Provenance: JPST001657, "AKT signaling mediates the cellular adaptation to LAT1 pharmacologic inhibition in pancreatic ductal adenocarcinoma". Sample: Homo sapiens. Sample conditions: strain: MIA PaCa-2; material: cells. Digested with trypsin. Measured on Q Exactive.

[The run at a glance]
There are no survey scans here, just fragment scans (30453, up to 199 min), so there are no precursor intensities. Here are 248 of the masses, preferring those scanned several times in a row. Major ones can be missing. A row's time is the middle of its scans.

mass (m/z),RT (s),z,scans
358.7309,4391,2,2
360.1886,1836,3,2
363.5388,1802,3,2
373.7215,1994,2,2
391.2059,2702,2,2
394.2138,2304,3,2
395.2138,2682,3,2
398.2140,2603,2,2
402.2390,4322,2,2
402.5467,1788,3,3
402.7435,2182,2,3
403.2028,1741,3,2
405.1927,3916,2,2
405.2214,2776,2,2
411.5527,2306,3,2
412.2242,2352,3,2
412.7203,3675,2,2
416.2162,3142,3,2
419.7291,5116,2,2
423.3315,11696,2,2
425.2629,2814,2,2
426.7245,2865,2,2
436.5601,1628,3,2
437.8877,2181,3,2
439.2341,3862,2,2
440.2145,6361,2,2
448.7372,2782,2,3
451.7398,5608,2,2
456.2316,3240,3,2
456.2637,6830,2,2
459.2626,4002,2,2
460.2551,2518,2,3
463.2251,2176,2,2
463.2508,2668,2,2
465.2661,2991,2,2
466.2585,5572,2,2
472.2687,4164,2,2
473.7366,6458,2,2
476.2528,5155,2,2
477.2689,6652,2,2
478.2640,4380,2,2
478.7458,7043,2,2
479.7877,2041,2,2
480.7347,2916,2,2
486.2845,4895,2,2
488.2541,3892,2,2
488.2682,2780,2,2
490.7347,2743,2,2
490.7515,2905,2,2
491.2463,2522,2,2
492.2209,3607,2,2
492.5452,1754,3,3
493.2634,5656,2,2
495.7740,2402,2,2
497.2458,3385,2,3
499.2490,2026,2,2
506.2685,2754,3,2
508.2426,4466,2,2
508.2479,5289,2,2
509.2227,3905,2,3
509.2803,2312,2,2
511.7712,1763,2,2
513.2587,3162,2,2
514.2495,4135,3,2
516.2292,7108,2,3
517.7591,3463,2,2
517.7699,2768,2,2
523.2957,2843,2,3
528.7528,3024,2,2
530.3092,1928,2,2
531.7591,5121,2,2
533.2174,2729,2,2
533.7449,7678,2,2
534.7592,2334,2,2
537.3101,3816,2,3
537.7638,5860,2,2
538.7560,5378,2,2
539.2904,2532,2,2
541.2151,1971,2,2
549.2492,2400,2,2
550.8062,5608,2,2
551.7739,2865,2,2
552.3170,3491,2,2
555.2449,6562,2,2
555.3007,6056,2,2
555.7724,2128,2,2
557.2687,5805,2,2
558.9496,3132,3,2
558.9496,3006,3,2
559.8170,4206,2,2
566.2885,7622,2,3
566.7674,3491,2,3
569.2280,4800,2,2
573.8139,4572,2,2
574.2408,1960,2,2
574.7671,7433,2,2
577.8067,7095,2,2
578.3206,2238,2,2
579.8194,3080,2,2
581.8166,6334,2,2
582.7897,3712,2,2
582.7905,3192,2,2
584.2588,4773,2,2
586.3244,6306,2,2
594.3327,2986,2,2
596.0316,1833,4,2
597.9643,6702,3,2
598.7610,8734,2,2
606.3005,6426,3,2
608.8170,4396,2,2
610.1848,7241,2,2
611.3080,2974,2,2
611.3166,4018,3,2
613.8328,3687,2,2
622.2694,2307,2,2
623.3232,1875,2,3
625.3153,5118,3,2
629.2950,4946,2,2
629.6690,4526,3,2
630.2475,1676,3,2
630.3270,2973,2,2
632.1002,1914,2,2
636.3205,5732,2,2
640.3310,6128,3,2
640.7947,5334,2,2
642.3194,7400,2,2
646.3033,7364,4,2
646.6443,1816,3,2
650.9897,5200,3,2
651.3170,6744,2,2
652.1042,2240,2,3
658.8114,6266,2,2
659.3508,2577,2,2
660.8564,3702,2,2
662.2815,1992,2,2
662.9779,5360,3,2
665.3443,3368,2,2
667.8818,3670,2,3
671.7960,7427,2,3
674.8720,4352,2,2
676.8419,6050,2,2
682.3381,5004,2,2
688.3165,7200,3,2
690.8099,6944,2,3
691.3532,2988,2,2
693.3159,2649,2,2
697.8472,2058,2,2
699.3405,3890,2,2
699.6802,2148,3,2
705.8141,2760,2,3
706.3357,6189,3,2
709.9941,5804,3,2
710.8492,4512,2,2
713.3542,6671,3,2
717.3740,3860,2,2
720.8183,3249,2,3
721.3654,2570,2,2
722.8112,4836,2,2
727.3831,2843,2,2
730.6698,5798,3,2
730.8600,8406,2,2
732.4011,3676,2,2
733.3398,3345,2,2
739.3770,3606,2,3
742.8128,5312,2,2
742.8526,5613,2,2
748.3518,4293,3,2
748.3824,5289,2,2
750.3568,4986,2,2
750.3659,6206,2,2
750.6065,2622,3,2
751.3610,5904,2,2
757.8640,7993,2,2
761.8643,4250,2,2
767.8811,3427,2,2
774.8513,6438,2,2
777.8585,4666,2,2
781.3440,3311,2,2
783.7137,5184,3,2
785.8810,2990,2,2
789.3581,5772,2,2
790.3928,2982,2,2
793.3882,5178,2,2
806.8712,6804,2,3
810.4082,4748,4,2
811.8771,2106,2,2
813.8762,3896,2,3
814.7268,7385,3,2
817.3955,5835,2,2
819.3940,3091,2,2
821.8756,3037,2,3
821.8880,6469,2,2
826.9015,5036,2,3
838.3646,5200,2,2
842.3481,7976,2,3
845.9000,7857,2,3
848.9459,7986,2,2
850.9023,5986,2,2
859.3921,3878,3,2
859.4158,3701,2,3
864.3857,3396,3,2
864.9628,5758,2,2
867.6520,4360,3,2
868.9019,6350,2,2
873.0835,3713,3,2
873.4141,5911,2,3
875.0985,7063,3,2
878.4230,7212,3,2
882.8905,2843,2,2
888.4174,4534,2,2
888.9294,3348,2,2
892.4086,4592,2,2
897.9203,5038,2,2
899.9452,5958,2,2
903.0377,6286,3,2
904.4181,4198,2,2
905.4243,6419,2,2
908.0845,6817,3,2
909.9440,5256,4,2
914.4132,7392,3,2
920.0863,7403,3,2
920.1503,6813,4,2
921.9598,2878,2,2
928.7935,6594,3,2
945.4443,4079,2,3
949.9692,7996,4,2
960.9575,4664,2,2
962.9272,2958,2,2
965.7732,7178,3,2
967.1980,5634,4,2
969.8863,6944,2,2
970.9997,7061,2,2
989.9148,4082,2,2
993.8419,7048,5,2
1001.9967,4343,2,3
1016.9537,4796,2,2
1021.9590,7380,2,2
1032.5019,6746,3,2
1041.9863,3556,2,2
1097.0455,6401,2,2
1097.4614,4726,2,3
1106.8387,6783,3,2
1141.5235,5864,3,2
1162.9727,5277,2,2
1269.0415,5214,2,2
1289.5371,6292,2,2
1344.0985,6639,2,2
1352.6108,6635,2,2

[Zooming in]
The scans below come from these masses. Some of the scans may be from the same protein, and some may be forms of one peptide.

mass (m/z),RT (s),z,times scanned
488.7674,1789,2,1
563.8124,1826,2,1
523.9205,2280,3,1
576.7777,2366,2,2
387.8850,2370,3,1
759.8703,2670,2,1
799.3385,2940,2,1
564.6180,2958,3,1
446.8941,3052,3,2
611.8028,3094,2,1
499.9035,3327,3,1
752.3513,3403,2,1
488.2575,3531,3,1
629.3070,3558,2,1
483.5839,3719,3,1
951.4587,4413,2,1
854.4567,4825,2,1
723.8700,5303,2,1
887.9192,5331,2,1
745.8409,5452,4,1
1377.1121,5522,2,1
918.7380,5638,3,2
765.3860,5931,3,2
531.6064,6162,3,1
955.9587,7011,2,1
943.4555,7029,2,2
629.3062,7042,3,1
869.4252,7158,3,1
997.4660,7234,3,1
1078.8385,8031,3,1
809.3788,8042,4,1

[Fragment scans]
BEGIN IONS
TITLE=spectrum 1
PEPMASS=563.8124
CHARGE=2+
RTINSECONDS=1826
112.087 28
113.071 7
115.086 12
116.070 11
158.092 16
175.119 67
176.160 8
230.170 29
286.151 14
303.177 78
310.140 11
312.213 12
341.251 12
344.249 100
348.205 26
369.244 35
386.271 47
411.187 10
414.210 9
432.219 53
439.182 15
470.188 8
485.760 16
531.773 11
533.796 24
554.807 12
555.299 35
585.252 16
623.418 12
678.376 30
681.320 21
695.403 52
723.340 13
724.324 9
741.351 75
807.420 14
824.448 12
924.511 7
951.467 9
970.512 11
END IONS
Peptide candidates:
1. [TMT6plex]-RPPDEQR, confident, 98%
Source protein: Elongin-B (ELOB, Q15370)
What each peak is:
mz,ion
303.177,y2
741.351,y6
175.119,y1
432.219,y3
695.403,b4
386.271,b1
555.299,precursor-NH3++
678.376,b4-NH3
230.170,tag ion
112.087,imm. R-NH3
348.205,b4++
158.092,y1-NH3
439.182,internal PPDE
807.420,b5-NH3
286.151,y2-NH3
723.340,y6-H2O
824.448,b5
554.807,precursor-H2O++
310.140,internal PPD
414.210,y3-H2O
724.324,y6-NH3
470.188,internal PDEQ

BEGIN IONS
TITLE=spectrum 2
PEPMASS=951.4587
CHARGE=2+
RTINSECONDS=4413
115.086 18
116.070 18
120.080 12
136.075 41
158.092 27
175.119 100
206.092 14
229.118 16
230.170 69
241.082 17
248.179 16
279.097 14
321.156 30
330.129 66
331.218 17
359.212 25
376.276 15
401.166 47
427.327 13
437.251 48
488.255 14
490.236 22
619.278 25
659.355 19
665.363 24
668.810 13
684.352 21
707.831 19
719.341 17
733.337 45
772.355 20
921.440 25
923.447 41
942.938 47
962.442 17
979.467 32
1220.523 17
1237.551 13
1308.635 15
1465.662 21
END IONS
Peptide candidates:
1. [TMT6plex]-EEGRYDEEVEVYR, confident, 99%
Source protein: Transmembrane protein 201 (TMEM201, Q5SNT2)
What each peak is:
mz,ion
175.119,y1
230.170,tag ion
437.251,y3
942.938,precursor-NH3++
733.337,b10++
136.075,imm. Y
923.447,y7
979.467,b6
321.156,y2-NH3
158.092,y1-NH3
619.278,b8++
359.212,b1
665.363,y5
490.236,b6++
684.352,b4-NH3
1465.662,b10
772.355,y12++
707.831,y11++
331.218,a1
1220.523,b8-NH3
962.442,b6-NH3
229.118,internal EV
279.097,internal YD
488.255,b2
668.810,b9++
1237.551,b8

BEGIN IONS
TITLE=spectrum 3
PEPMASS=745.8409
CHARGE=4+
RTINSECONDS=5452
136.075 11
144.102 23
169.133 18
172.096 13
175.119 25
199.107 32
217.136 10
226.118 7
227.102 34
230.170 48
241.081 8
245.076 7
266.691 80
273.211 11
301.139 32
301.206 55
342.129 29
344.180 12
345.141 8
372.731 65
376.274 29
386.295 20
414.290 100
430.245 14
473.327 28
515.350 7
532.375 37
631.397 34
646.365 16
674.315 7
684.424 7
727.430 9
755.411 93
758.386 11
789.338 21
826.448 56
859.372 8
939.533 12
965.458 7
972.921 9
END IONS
Peptide candidates:
1. [TMT6plex]-AIPEDAIPEES[Phospho]GDEDEDDPDK[TMT6plex]R, confident, 99%
Source protein: Histone deacetylase 1 (HDAC1, Q13547)
What each peak is:
mz,ion
414.290,b2
755.411,b5
266.691,y2++
372.731,y4++
826.448,b6
301.206,b1
230.170,tag ion
532.375,y2
227.102,internal PE
199.107,internal PE-CO
342.129,internal PED
175.119,y1
386.295,a2
430.245,y5++
939.533,b7
273.211,a1
727.430,y4-NH3
859.372,y13-H3PO4++
674.315,y9++
245.076,internal ED
515.350,y2-NH3

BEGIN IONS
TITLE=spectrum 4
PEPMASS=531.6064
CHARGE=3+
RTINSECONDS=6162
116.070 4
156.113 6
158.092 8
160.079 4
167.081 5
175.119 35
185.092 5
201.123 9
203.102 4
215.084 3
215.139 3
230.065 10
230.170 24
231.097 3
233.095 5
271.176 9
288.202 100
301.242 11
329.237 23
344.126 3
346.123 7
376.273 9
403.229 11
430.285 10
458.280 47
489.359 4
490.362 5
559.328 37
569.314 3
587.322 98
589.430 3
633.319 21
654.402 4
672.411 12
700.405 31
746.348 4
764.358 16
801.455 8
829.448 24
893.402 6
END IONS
Peptide candidates:
1. [TMT6plex]-VEELEMTEDIR, confident, 99%
Source protein: Golgi apparatus protein 1 (GLG1, Q92896)
What each peak is:
mz,ion
288.202,y2
587.322,b3
458.280,b2
559.328,a3
175.119,y1
700.405,b4
230.170,tag ion
829.448,b5
329.237,b1
633.319,y5
764.358,y6
672.411,a4
301.242,a1
403.229,y3
430.285,a2
271.176,y2-NH3
801.455,a5
158.092,y1-NH3
346.123,internal TED
893.402,y7
233.095,internal MT
203.102,internal TE-CO
746.348,y6-H2O
215.084,internal MT-H2O
231.097,internal TE
569.314,b3-H2O

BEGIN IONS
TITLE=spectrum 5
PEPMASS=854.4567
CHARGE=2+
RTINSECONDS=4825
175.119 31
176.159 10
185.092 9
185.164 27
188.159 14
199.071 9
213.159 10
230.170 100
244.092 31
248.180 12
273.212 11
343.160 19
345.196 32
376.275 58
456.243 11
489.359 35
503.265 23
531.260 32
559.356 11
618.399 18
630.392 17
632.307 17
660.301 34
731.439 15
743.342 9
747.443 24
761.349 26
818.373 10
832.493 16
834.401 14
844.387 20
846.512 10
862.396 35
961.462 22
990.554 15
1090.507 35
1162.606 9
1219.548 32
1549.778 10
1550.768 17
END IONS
Peptide candidates:
1. [TMT6plex]-DGEETTVEEIK[TMT6plex], confident, 99%
Source protein: Medium-chain acyl-CoA ligase ACSF2, mitochondrial (ACSF2, Q96CM8)
What each peak is:
mz,ion
230.170,tag ion
376.275,y1
489.359,y2
862.396,b6
1090.507,b8
660.301,b4
1219.548,b9
531.260,b3
345.196,b1
761.349,b5
747.443,y4
503.265,a3
961.462,b7
844.387,b6-H2O
618.399,y3
632.307,a4
834.401,a6
846.512,y5
743.342,b5-H2O

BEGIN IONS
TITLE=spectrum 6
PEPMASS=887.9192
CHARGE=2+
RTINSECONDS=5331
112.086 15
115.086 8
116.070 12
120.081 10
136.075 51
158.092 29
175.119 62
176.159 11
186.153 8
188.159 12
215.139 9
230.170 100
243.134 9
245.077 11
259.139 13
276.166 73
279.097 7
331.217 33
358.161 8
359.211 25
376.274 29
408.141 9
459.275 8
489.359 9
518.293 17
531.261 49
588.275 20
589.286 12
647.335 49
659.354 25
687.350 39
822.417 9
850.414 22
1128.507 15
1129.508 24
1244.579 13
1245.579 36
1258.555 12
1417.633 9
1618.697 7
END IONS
Peptide candidates:
1. [TMT6plex]-EGDGVYYN[Deamidated]ELETR, confident, 99%
Source protein: RNA polymerase II-associated factor 1 homolog (PAF1, Q8N7H5)
What each peak is:
mz,ion
230.170,tag ion
276.166,y2
175.119,y1
136.075,imm. Y
531.261,b3
647.335,y5
687.350,b5
331.217,a1
158.092,y1-NH3
659.354,a5
359.211,b1
850.414,b6
518.293,y4
112.086,imm. R-NH3
1128.507,b8
259.139,y2-NH3
1244.579,y10
245.077,internal N[Deamidated]E
408.141,internal YN[Deamidated]E
822.417,a6
215.139,internal EL-CO
243.134,internal EL
358.161,internal N[Deamidated]EL
279.097,internal YN[Deamidated]

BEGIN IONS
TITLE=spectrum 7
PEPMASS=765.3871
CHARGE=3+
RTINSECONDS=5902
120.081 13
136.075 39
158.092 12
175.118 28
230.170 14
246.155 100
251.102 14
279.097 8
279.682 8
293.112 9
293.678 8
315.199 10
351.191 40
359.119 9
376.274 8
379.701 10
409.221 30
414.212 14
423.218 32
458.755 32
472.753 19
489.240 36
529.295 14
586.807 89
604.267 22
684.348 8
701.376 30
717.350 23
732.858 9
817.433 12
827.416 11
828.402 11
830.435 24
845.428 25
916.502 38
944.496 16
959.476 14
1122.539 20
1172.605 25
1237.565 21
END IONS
Peptide candidates:
1. [TMT6plex]-RAEDGSVIDYELIDQDAR, confident, 99%
Source protein: Annexin A2 (ANXA2, P07355)
What each peak is:
mz,ion
246.155,y2
586.807,b9++
351.191,b4++
136.075,imm. Y
916.502,a7
489.240,y4
423.218,b6++
701.376,b4
175.118,y1
1172.605,b9
845.428,b6
830.435,y7
717.350,y6
604.267,y5
1237.565,y10
1122.539,y9
472.753,b7++
944.496,b7
251.102,internal DY-CO
414.212,b6-H2O++
230.170,tag ion
959.476,y8
529.295,b8++
817.433,a6
158.092,y1-NH3
827.416,b6-H2O
828.402,b6-NH3
379.701,b5++
359.119,internal DQD
293.112,internal YE
732.858,b11++
279.097,internal DY
684.348,b4-NH3
293.678,b3++

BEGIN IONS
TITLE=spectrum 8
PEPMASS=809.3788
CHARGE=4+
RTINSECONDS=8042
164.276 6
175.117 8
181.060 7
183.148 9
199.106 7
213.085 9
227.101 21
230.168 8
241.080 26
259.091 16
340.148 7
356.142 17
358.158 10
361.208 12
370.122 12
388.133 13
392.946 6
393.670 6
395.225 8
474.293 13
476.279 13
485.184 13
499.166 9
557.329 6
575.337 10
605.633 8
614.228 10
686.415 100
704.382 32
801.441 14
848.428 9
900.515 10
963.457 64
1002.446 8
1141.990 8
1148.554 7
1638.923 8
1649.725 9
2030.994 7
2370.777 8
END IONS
Peptide candidates:
1. [TMT6plex]-MLTESGDPEEEEEEEEELVDPLTTVR, fairly confident, 90%
Source protein: Cytochrome b-c1 complex subunit 6, mitochondrial (UQCRH, P07919) (or a close relative)
What each peak is:
mz,ion
686.415,y6
963.457,b7
704.382,b4
241.080,internal EE-H2O
227.101,internal PE
356.142,internal PEE
259.091,internal EE
801.441,y7
388.133,internal EEE
476.279,y4
474.293,b2
485.184,internal PEEE
370.122,internal EEE-H2O
361.208,b1
575.337,b3
614.228,internal PEEEE
900.515,y8
848.428,b6
213.085,internal DP
230.168,tag ion
175.117,y1
199.106,internal PE-CO
557.329,b3-H2O

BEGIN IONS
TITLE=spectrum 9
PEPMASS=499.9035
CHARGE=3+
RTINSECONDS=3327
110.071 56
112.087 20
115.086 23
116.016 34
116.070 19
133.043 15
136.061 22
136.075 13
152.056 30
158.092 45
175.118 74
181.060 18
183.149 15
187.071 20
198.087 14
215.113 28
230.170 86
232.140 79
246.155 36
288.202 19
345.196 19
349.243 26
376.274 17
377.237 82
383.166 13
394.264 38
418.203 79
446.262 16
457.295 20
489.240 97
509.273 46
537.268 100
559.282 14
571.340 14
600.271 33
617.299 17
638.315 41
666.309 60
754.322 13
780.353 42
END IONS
Peptide candidates:
1. [TMT6plex]-FC[Carbamidomethyl]ENTQAGEGR, confident, 99%
Source protein: Golgi apparatus protein 1 (GLG1, Q92896)
What each peak is:
mz,ion
537.268,b2
489.240,y5
230.170,tag ion
377.237,b1
232.140,y2
418.203,y4
175.118,y1
666.309,b3
509.273,a2
158.092,y1-NH3
780.353,b4
638.315,a3
600.271,y6-NH3
215.113,y2-NH3
349.243,a1
187.071,internal GE
112.087,imm. R-NH3
617.299,y6
133.043,imm. C(cam)

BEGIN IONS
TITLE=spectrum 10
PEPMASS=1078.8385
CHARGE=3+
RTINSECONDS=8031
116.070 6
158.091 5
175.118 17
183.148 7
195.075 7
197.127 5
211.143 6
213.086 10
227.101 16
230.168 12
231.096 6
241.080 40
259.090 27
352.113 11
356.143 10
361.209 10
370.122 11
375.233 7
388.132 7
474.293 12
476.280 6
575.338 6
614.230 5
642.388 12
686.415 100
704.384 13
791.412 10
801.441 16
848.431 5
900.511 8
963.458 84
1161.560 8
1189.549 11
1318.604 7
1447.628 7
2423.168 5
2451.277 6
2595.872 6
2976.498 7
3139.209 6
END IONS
The same neutral mass as scan 8, in a different charge state and at about the same time. Shared peaks include that scan's b4, b6, b7, y1, y4, y6, y7 and y8.
Peptide candidates:
1. [TMT6plex]-MLTESGDPEEEEEEEEELVDPLTTVR, confident, 99%
Source protein: Cytochrome b-c1 complex subunit 6, mitochondrial (UQCRH, P07919) (or a close relative)
What each peak is:
mz,ion
686.415,y6
963.458,b7
241.080,internal EE-H2O
259.090,internal EE
175.118,y1
227.101,internal PE
801.441,y7
704.384,b4
474.293,b2
230.168,tag ion
1189.549,b9
370.122,internal EEE-H2O
356.143,internal PEE
361.209,b1
213.086,internal DP
791.412,b5
1161.560,a9
900.511,y8
183.148,internal PL-CO
388.132,internal EEE
1447.628,b11
375.233,y3
1318.604,b10
575.338,b3
211.143,internal PL
476.280,y4
231.096,internal TE
614.230,internal PEEEE
848.431,b6
158.091,y1-NH3

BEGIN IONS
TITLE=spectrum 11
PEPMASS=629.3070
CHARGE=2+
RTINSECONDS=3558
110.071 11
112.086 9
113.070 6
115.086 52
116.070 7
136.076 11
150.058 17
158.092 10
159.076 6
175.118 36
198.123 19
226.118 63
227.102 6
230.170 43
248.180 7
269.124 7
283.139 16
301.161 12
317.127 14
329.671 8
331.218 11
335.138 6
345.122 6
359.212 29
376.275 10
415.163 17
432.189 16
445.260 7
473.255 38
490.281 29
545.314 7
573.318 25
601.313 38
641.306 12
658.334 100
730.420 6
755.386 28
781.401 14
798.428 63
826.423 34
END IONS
Peptide candidates:
1. [TMT6plex]-ENQGPAPQGM, confident, 99%
Source protein: pre-mRNA 3' end processing protein WDR33 (WDR33, Q9C0J8)
What each peak is:
mz,ion
658.334,b4
798.428,a6
226.118,internal PQ
230.170,tag ion
601.313,b3
473.255,b2
826.423,b6
359.212,b1
755.386,b5
573.318,a3
198.123,internal PQ-CO
150.058,y1
415.163,y4-NH3
283.139,internal QGP
432.189,y4
317.127,y3-H2O
641.306,b4-NH3
331.218,a1
445.260,a2
335.138,y3

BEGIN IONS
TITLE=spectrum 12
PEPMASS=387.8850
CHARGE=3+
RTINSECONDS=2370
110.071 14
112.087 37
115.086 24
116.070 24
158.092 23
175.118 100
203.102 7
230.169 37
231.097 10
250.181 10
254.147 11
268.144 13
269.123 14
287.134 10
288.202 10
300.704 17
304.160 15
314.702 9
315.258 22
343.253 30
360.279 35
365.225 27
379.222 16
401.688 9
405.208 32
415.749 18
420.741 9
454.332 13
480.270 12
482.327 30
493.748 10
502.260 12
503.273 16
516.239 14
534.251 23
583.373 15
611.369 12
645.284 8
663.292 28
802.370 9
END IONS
Peptide candidates:
1. [TMT6plex]-LREETER, confident, 99%
Source protein: Dynamin-2 (DNM2, P50570) (or a close relative)
What each peak is:
mz,ion
175.118,y1
230.169,tag ion
112.087,imm. R-NH3
405.208,y3
482.327,b2-NH3
343.253,b1
663.292,y5
158.092,y1-NH3
534.251,y4
315.258,a1
379.222,b4++
304.160,y2
516.239,y4-H2O
611.369,b3-NH3
231.097,internal ET
250.181,b2++
287.134,y2-NH3
802.370,y6-NH3
314.702,b3++
420.741,b5-H2O++
401.688,y6-NH3++
645.284,y5-H2O
203.102,internal ET-CO

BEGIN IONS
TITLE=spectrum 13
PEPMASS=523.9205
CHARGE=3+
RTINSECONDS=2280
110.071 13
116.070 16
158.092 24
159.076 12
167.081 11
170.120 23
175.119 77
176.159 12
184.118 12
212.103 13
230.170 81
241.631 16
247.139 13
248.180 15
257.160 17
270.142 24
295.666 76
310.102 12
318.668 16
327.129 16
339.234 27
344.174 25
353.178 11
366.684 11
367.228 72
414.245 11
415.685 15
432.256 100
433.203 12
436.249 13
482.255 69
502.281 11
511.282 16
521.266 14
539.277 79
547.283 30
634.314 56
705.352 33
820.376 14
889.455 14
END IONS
Peptide candidates:
1. [TMT6plex]-HN[Deamidated]GPNDASDGTVR, confident, 99%
Source protein: Heterogeneous nuclear ribonucleoprotein H3 (HNRNPH3, P31942)
What each peak is:
mz,ion
432.256,y4
230.170,tag ion
539.277,b3
175.119,y1
367.228,b1
482.255,b2
634.314,y6
705.352,y7
547.283,y5
339.234,a1
344.174,y7-H2O++
270.142,b3++
158.092,y1-NH3
257.160,y2-NH3
241.631,b2++
318.668,b4++
327.129,internal PND
511.282,a3
521.266,b3-H2O
820.376,y8
110.071,imm. H
212.103,internal PN
433.203,b6++
159.076,internal AS
184.118,b1++
366.684,b5-H2O++
353.178,y7++
414.245,y4-H2O

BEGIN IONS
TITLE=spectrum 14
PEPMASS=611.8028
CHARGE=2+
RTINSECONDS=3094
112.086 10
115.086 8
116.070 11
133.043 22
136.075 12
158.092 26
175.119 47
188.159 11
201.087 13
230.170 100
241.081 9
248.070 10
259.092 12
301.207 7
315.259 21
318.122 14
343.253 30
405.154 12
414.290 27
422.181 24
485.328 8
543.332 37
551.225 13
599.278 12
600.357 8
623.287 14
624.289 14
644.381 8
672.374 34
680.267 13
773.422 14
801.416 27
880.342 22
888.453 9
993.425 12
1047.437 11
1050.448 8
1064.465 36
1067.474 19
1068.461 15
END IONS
Peptide candidates:
1. [TMT6plex]-LAEEESC[Carbamidomethyl]R, confident, 99%
Source protein: Golgi apparatus protein 1 (GLG1, Q92896)
What each peak is:
mz,ion
230.170,tag ion
175.119,y1
543.332,b3
672.374,b4
343.253,b1
801.416,b5
414.290,b2
158.092,y1-NH3
422.181,y3
880.342,y7
133.043,imm. C(cam)
315.259,a1
773.422,a5
318.122,y2-NH3
680.267,y5
551.225,y4
201.087,internal AE
405.154,y6++
259.092,internal EE
112.086,imm. R-NH3
248.070,internal SC[Carbamidomethyl]
241.081,internal EE-H2O
888.453,b6
644.381,a4

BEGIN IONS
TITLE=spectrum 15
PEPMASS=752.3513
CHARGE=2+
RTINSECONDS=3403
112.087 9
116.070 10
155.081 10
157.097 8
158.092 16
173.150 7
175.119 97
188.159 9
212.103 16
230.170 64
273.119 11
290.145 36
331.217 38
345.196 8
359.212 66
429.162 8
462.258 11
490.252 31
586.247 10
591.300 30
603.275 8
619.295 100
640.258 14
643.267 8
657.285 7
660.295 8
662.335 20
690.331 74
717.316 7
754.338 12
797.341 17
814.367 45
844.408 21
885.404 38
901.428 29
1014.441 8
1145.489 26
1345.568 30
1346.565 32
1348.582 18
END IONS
Peptide candidates:
1. [TMT6plex]-EMEAPGGPSEDR, confident, 99%
Source protein: pre-mRNA 3' end processing protein WDR33 (WDR33, Q9C0J8)
What each peak is:
mz,ion
619.295,b3
175.119,y1
690.331,b4
359.212,b1
230.170,tag ion
814.367,y8
331.217,a1
885.404,y9
290.145,y2
490.252,b2
591.300,a3
901.428,b7
1145.489,y11
844.408,b6
662.335,a4
797.341,y8-NH3
158.092,y1-NH3
212.103,internal PGG
273.119,y2-NH3
462.258,a2
155.081,internal PG
586.247,y5-NH3
112.087,imm. R-NH3
1014.441,y10
429.162,internal PSED
603.275,y5
660.295,y6
643.267,y6-NH3
717.316,y7

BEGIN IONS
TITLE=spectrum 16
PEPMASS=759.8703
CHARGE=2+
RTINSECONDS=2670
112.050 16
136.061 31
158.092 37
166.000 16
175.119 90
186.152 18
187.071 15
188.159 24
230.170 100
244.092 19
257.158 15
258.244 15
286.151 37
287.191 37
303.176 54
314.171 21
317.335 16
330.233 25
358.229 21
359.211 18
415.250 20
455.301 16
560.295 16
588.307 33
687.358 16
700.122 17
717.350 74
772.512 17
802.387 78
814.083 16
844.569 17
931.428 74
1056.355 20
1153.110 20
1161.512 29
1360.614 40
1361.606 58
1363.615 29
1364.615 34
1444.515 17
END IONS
Peptide candidates:
1. [TMT6plex]-GAGSGGADEVGEGAR, confident, 99%
Source protein: UDP-GlcNAc:betaGal beta-1,3-N-acetylglucosaminyltransferase 9 (B3GNT9, Q6UX72)
What each peak is:
mz,ion
230.170,tag ion
175.119,y1
802.387,b8
717.350,y7
931.428,b9
303.176,y3
286.151,y3-NH3
287.191,b1
158.092,y1-NH3
588.307,y6
1161.512,y13
330.233,a2
358.229,b2
415.250,b3
244.092,internal GAD
687.358,b7
187.071,internal AD

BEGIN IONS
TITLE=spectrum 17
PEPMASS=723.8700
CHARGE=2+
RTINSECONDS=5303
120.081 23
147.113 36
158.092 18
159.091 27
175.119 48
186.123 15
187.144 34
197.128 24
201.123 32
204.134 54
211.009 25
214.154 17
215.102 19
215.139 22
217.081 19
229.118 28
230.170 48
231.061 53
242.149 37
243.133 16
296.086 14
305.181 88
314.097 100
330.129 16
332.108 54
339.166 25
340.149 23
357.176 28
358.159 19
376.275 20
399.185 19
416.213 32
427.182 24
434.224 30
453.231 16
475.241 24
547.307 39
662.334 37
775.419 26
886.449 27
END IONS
Peptide candidates: not identified

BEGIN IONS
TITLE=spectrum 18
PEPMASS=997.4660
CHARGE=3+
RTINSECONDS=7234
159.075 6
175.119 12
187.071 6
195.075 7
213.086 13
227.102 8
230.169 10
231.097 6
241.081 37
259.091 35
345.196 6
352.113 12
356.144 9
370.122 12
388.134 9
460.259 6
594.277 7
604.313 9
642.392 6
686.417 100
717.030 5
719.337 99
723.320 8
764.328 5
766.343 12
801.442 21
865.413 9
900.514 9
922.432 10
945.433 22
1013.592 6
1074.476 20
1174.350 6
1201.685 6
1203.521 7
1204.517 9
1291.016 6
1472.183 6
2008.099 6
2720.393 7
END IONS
Relative to scan 8, this peptide measures about 244.11 Da lighter. Recurring here: scan 8's y1, y6, y7 and y8. Moved by the same mass: scan 8's b6 to 604.313 (b4 here), b7 to 719.337 (b5 here).
Peptide candidates:
1. [TMT6plex]-TESGDPEEEEEEEEELVDPLTTVR, fairly confident, 90%
Source protein: Cytochrome b-c1 complex subunit 6, mitochondrial (UQCRH, P07919) (or a close relative)
What each peak is:
mz,ion
686.417,y6
719.337,b5
241.081,internal EE-H2O
259.091,internal EE
945.433,b7
801.442,y7
1074.476,b8
213.086,internal DP
370.122,internal EEE-H2O
175.119,y1
230.169,tag ion
604.313,b4
900.514,y8
388.134,internal EEE
1204.517,b9 isotope
356.144,internal PEE
227.102,internal PE
1203.521,b9
231.097,internal EE-CO
1013.592,y9
460.259,b2

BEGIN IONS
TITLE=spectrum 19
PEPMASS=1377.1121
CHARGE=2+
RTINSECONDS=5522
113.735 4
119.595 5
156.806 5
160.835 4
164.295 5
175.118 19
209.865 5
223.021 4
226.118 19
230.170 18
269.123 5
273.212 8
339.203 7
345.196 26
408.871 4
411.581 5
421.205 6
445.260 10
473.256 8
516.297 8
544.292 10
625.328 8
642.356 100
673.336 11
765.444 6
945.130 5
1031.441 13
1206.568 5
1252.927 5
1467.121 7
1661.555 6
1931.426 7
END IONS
Peptide candidates:
1. [TMT6plex]-DQAENEDGAQENTFSMDPQLER, fairly confident, 90%
Source protein: Dynamin-2 (DNM2, P50570)
What each peak is:
mz,ion
642.356,y5
345.196,b1
175.118,y1
226.118,internal PQ
230.170,tag ion
1031.441,b7
673.336,b4
544.292,b3
445.260,a2
625.328,y5-NH3
473.256,b2
516.297,a3
339.203,internal PQL

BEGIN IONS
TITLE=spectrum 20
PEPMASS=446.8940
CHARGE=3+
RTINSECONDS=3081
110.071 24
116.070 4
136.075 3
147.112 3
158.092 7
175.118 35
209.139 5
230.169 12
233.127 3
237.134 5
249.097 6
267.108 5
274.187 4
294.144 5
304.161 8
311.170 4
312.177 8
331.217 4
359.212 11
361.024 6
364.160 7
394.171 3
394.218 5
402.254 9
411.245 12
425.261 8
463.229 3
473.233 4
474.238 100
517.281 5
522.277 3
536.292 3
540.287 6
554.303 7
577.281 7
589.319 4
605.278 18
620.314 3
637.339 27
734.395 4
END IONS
Peptide candidates:
1. [TMT6plex]-EDMPPEHVR, confident, 99%
Source protein: Pre-mRNA-processing-splicing factor 8 (PRPF8, Q6P2Q9)
What each peak is:
mz,ion
474.238,b2
175.118,y1
637.339,y5
110.071,imm. H
605.278,b3
230.169,tag ion
411.245,y3
359.212,b1
364.160,internal PEH
577.281,a3
158.092,y1-NH3
249.097,internal EH-H2O
540.287,y4
267.108,internal EH
394.218,y3-NH3
209.139,internal HV-CO
237.134,internal HV
274.187,y2
734.395,y6
331.217,a1
620.314,y5-NH3
522.277,y4-H2O
463.229,internal PEHV

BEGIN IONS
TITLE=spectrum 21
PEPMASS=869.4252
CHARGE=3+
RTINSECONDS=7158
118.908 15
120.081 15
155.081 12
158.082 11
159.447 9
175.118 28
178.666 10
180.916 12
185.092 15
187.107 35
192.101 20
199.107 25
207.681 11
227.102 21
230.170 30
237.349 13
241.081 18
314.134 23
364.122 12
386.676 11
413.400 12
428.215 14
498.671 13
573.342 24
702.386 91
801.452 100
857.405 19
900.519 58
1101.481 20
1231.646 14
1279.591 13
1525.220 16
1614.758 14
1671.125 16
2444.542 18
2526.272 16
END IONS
Peptide candidates: not identified

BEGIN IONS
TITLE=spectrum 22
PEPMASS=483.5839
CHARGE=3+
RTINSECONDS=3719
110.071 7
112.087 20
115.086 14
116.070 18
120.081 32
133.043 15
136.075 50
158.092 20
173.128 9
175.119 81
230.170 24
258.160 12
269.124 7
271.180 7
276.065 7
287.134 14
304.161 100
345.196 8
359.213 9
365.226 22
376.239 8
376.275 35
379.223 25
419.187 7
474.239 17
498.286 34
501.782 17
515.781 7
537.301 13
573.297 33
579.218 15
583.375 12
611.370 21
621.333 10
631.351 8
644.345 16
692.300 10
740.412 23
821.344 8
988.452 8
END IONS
Peptide candidates:
1. [TMT6plex]-ERLELC[Carbamidomethyl]DER, confident, 99%
Source protein: Cytochrome b-c1 complex subunit 6, mitochondrial (UQCRH, P07919)
What each peak is:
mz,ion
304.161,y2
175.119,y1
498.286,b2-NH3
573.297,b7++
379.223,b4++
230.170,tag ion
740.412,b4-NH3
611.370,b3-NH3
158.092,y1-NH3
112.087,imm. R-NH3
133.043,imm. C(cam)
579.218,y4
287.134,y2-NH3
258.160,b2++
692.300,y5
359.213,b1
821.344,y6
515.781,b6++
419.187,y3
276.065,internal C[Carbamidomethyl]D

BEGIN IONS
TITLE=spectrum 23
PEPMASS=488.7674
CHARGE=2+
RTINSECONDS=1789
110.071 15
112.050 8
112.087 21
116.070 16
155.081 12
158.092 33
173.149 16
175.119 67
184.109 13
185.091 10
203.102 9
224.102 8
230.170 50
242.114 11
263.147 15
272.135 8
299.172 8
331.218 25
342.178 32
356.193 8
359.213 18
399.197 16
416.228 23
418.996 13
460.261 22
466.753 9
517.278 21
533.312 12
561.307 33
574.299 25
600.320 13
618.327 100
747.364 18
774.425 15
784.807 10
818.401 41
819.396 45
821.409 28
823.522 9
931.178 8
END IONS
Peptide candidates:
1. [TMT6plex]-ETTGPSR, fairly confident, 95%
Source protein: Zinc transporter 7 (SLC30A7, Q8NEW0)
What each peak is:
mz,ion
618.327,b4
175.119,y1
230.170,tag ion
561.307,b3
158.092,y1-NH3
342.178,y3-NH3
331.218,a1
416.228,y4
460.261,b2
112.087,imm. R-NH3
517.278,y5
359.213,b1
399.197,y4-NH3
600.320,b4-H2O
533.312,a3
155.081,internal GP
242.114,internal GPS
185.091,internal PS
203.102,internal TT
224.102,internal GPS-H2O

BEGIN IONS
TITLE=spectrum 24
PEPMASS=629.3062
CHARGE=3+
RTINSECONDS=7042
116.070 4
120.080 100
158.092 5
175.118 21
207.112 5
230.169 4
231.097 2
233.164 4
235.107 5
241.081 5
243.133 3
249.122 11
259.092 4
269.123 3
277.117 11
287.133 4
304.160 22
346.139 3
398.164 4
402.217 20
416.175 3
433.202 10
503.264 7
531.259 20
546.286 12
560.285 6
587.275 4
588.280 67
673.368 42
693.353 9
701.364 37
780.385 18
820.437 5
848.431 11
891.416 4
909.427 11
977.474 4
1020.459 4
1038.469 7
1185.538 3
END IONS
Peptide candidates:
1. [TMT6plex]-GDEGIFEESFIEER, confident, 99%
Source protein: Sorting nexin-12 (SNX12, Q9UMY4)
What each peak is:
mz,ion
120.080,imm. F
588.280,b4
673.368,a5
701.364,b5
304.160,y2
175.118,y1
402.217,b2
531.259,b3
780.385,y6
546.286,y4
848.431,b6
909.427,y7
277.117,internal FE
249.122,internal FE-CO
433.202,y3
693.353,y5
503.264,a3
1038.469,y8
560.285,a4
158.092,y1-NH3
241.081,internal EE-H2O
820.437,a6
207.112,internal SF-CO
235.107,internal SF
287.133,y2-NH3
891.416,y7-H2O
259.092,internal EE
977.474,b7
1020.459,y8-H2O
230.169,tag ion
243.133,internal IE
1185.538,y9
416.175,y3-NH3
231.097,internal EE-CO

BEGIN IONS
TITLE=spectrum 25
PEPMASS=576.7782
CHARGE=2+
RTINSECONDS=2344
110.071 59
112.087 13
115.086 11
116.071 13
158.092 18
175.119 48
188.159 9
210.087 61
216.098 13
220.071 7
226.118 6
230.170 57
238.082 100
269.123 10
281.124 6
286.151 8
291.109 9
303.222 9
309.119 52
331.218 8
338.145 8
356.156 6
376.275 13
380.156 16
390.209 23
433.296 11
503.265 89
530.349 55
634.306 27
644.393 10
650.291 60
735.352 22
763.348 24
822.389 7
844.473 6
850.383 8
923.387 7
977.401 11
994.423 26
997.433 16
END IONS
Peptide candidates:
1. [TMT6plex]-TGDMESQR, confident, 99%
Source protein: Tubulin-specific chaperone C (TBCC, Q15814)
What each peak is:
mz,ion
503.265,b3
650.291,y5
230.170,tag ion
175.119,y1
634.306,b4
763.348,b5
390.209,y3
735.352,a5
158.092,y1-NH3
112.087,imm. R-NH3
303.222,a1
286.151,y2-NH3
331.218,b1
850.383,b6
822.389,a6

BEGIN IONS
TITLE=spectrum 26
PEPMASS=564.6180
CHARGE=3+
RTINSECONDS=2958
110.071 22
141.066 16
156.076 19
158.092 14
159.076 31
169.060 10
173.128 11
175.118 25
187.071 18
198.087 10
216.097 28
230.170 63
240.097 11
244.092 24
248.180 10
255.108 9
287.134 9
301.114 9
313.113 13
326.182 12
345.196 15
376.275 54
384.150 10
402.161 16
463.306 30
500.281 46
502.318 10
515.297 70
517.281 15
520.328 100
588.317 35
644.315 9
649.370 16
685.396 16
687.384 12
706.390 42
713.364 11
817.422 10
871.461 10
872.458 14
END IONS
Peptide candidates:
1. TGGADQSLQQGEGSK[TMT6plex], confident, 99%
Source protein: Signal recognition particle 19 kDa protein (SRP19, P09132)
What each peak is:
mz,ion
520.328,y3
230.170,tag ion
376.275,y1
706.390,y5
159.076,b2
463.306,y2
216.097,b3
244.092,internal DQ
187.071,internal AD
141.066,b2-H2O
649.370,y4
402.161,b5
817.422,y6-NH3
198.087,b3-H2O
384.150,b5-H2O
502.318,y3-H2O
301.114,internal GGAD
287.134,b4

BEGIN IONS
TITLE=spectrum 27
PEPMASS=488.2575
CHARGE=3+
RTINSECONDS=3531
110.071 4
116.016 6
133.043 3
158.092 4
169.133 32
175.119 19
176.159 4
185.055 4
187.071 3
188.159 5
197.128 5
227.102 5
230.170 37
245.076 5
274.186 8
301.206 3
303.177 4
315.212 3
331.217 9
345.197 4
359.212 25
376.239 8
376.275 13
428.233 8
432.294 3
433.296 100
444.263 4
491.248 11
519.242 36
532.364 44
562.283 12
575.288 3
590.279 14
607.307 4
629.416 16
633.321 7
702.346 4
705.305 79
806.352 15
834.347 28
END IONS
Peptide candidates:
1. [TMT6plex]-EC[Carbamidomethyl]ADEPVGK[TMT6plex], confident, 99%
Source protein: Golgi apparatus protein 1 (GLG1, Q92896)
What each peak is:
mz,ion
433.296,y2
705.305,b4
532.364,y3
230.170,tag ion
519.242,b2
169.133,internal PV-CO
834.347,b5
359.212,b1
629.416,y4
806.352,a5
590.279,b3
376.275,y1
562.283,a3
491.248,a2
331.217,a1
197.128,internal PV
245.076,internal DE
227.102,internal EP
315.212,y4++
187.071,internal AD
133.043,imm. C(cam)

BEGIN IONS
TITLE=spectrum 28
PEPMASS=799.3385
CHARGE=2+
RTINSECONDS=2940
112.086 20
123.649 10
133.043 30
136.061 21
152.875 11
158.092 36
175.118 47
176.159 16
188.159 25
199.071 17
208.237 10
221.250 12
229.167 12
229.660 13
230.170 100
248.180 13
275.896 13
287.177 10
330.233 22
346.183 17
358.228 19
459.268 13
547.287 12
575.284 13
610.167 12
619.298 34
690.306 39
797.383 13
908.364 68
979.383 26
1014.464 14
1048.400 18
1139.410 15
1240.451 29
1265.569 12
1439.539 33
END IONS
Peptide candidates:
1. [TMT6plex]-QGC[Carbamidomethyl]DC[Carbamidomethyl]EC[Carbamidomethyl]LGGGR, confident, 99%
Source protein: 14 kDa phosphohistidine phosphatase (PHPT1, Q9NRX4)
What each peak is:
mz,ion
230.170,tag ion
908.364,y8
175.118,y1
690.306,b4
158.092,y1-NH3
619.298,y6
133.043,imm. C(cam)
1240.451,y11
979.383,b6
330.233,a1
112.086,imm. R-NH3
358.228,b1
346.183,y4
1139.410,b7
575.284,b3
459.268,y5
547.287,a3

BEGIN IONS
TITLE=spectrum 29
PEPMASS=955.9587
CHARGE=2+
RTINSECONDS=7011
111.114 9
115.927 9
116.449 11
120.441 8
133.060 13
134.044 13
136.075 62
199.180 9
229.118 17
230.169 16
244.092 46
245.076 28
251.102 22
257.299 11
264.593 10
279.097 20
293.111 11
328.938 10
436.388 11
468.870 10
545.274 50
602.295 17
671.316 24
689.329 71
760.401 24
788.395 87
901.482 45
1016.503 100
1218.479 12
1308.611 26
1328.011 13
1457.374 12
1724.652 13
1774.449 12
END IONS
Peptide candidates:
1. [TMT6plex]-AEDGSVIDYELIDQD, confident, 99%
Source protein: Annexin A2 (ANXA2, P07355) (or a close relative)
What each peak is:
mz,ion
1016.503,b8
788.395,b6
689.329,b5
136.075,imm. Y
545.274,b3
244.092,y2-H2O
901.482,b7
245.076,y2-NH3
1308.611,b10
671.316,b5-H2O
760.401,a6
251.102,internal DY-CO
279.097,internal DY
229.118,internal ID
602.295,b4
230.169,tag ion
134.044,y1
293.111,internal YE

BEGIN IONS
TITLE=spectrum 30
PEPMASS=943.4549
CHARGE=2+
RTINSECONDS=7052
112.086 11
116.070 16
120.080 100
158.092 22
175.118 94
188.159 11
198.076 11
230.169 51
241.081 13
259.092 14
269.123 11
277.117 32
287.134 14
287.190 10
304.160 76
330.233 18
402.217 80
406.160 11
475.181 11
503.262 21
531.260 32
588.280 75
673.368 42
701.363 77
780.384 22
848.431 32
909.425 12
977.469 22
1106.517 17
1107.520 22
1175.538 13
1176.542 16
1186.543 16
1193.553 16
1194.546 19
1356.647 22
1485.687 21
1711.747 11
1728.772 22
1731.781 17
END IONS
The same neutral mass as scan 24, at another charge and at about the same time. The peaks in common include scan 24's b4, b5, b6, b7, y1, y2, y6 and y7.
Peptide candidates:
1. [TMT6plex]-GDEGIFEESFIEER, confident, 99%
Source protein: Sorting nexin-12 (SNX12, Q9UMY4)
What each peak is:
mz,ion
120.080,imm. F
175.118,y1
402.217,b2
701.363,b5
304.160,y2
588.280,b4
230.169,tag ion
673.368,a5
848.431,b6
531.260,b3
277.117,internal FE
1107.520,b8 isotope
977.469,b7
780.384,y6
158.092,y1-NH3
503.262,a3
1194.546,b9 isotope
1106.517,b8
1193.553,b9
1176.542,b9-H2O isotope
259.092,internal EE
287.134,y2-NH3
1175.538,b9-H2O
241.081,internal EE-H2O
909.425,y7
112.086,imm. R-NH3
406.160,internal FEE
287.190,b1

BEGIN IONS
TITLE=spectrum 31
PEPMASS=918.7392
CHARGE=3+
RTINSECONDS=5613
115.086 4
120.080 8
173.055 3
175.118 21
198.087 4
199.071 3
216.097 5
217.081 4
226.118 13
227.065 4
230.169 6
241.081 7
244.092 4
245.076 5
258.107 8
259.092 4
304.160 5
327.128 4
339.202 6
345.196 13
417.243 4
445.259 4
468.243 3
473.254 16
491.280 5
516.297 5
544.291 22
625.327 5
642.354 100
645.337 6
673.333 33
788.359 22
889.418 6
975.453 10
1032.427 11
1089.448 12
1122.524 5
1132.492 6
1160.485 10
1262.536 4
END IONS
Relative to scan 19, the neutral mass is about 0.99 Da heavier. Shared peaks include that scan's b1, b2, b3, b4, y1 and y5. Moved by the same mass: scan 19's b7 to 1032.427.
Peptide candidates:
1. [TMT6plex]-DQAEN[Deamidated]EDGAQENTFSMDPQLER, confident, 99%
Source protein: Dynamin-2 (DNM2, P50570)
What each peak is:
mz,ion
642.354,y5
673.333,b4
544.291,b3
788.359,b5
175.118,y1
473.254,b2
226.118,internal PQ
345.196,b1
1089.448,b8
1032.427,b7
975.453,y8
1160.485,b9
258.107,internal QE
120.080,imm. F
230.169,tag ion
645.337,a4
339.202,internal PQL
1132.492,a9
625.327,y5-NH3
516.297,a3
245.076,internal EN[Deamidated]
1122.524,y9
304.160,y2
216.097,internal NT
244.092,internal EN
217.081,internal EN[Deamidated]-CO
445.259,a2
198.087,internal NT-H2O
227.065,internal EN[Deamidated]-H2O
417.243,y3
468.243,internal PQLE
173.055,internal DG

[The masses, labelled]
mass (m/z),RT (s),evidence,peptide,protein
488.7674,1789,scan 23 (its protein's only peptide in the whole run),[TMT6plex]-ETTGPSR,SLC30A7 (rests on one peptide)
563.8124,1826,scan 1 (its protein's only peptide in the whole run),[TMT6plex]-RPPDEQR,ELOB (rests on one peptide)
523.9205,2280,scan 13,[TMT6plex]-HN[Deamidated]GPNDASDGTVR,HNRNPH3
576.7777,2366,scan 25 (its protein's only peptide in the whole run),[TMT6plex]-TGDMESQR,TBCC (rests on one peptide)
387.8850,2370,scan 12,[TMT6plex]-LREETER,DNM2 (or a close relative)
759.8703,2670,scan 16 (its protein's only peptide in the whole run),[TMT6plex]-GAGSGGADEVGEGAR,B3GNT9 (rests on one peptide)
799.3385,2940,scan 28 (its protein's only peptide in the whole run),[TMT6plex]-QGC[Carbamidomethyl]DC[Carbamidomethyl]EC[Carbamidomethyl]LGGGR,PHPT1 (rests on one peptide)
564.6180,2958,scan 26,TGGADQSLQQGEGSK[TMT6plex],SRP19
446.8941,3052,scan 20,[TMT6plex]-EDMPPEHVR,PRPF8
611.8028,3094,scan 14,[TMT6plex]-LAEEESC[Carbamidomethyl]R,GLG1
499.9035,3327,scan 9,[TMT6plex]-FC[Carbamidomethyl]ENTQAGEGR,GLG1
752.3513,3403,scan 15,[TMT6plex]-EMEAPGGPSEDR,WDR33
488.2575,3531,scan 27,[TMT6plex]-EC[Carbamidomethyl]ADEPVGK[TMT6plex],GLG1
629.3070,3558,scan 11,[TMT6plex]-ENQGPAPQGM,WDR33
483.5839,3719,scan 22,[TMT6plex]-ERLELC[Carbamidomethyl]DER,UQCRH
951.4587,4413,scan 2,[TMT6plex]-EEGRYDEEVEVYR,TMEM201
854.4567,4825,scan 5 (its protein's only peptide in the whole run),[TMT6plex]-DGEETTVEEIK[TMT6plex],ACSF2 (rests on one peptide)
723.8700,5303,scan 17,not assigned,-
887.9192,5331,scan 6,[TMT6plex]-EGDGVYYN[Deamidated]ELETR,PAF1
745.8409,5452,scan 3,[TMT6plex]-AIPEDAIPEES[Phospho]GDEDEDDPDK[TMT6plex]R,HDAC1
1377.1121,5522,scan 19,[TMT6plex]-DQAENEDGAQENTFSMDPQLER,DNM2
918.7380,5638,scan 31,[TMT6plex]-DQAEN[Deamidated]EDGAQENTFSMDPQLER,DNM2
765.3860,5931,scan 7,[TMT6plex]-RAEDGSVIDYELIDQDAR,ANXA2
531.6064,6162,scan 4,[TMT6plex]-VEELEMTEDIR,GLG1
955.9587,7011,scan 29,[TMT6plex]-AEDGSVIDYELIDQD,ANXA2 (or a close relative)
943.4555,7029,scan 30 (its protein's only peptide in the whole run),[TMT6plex]-GDEGIFEESFIEER,SNX12 (rests on one peptide)
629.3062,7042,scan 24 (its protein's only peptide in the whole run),[TMT6plex]-GDEGIFEESFIEER,SNX12 (rests on one peptide)
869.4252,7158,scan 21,not assigned,-
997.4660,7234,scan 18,[TMT6plex]-TESGDPEEEEEEEEELVDPLTTVR,UQCRH (or a close relative)
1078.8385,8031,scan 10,[TMT6plex]-MLTESGDPEEEEEEEEELVDPLTTVR,UQCRH (or a close relative)
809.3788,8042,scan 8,[TMT6plex]-MLTESGDPEEEEEEEEELVDPLTTVR,UQCRH (or a close relative)

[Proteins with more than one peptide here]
- Scans 4, 9, 14 and 27: 4 peptides of Golgi apparatus protein 1 (GLG1, Q92896). These scans cover residues 112-119, 189-197, 323-333 and 807-817 of its 1179 residues.
- Scans 7 and 29: 2 peptides of Annexin A2 (ANXA2, P07355). These scans cover residues 179-196 of its 339 residues. 1 of the peptides could also come from a close relative.
- Scans 8, 10, 18 and 22: 3 peptides of Cytochrome b-c1 complex subunit 6, mitochondrial (UQCRH, P07919). These scans cover residues 9-34 and 48-56 of its 91 residues. 2 of the peptides could also come from a close relative.
- Scans 11 and 15: 2 peptides of pre-mRNA 3' end processing protein WDR33 (WDR33, Q9C0J8). These scans cover residues 792-801 and 1246-1257 of its 1336 residues.
- Scans 12, 19 and 31: 2 peptides of Dynamin-2 (DNM2, P50570). These scans cover residues 452-458 and 630-651 of its 870 residues. 1 of the peptides could also come from a close relative.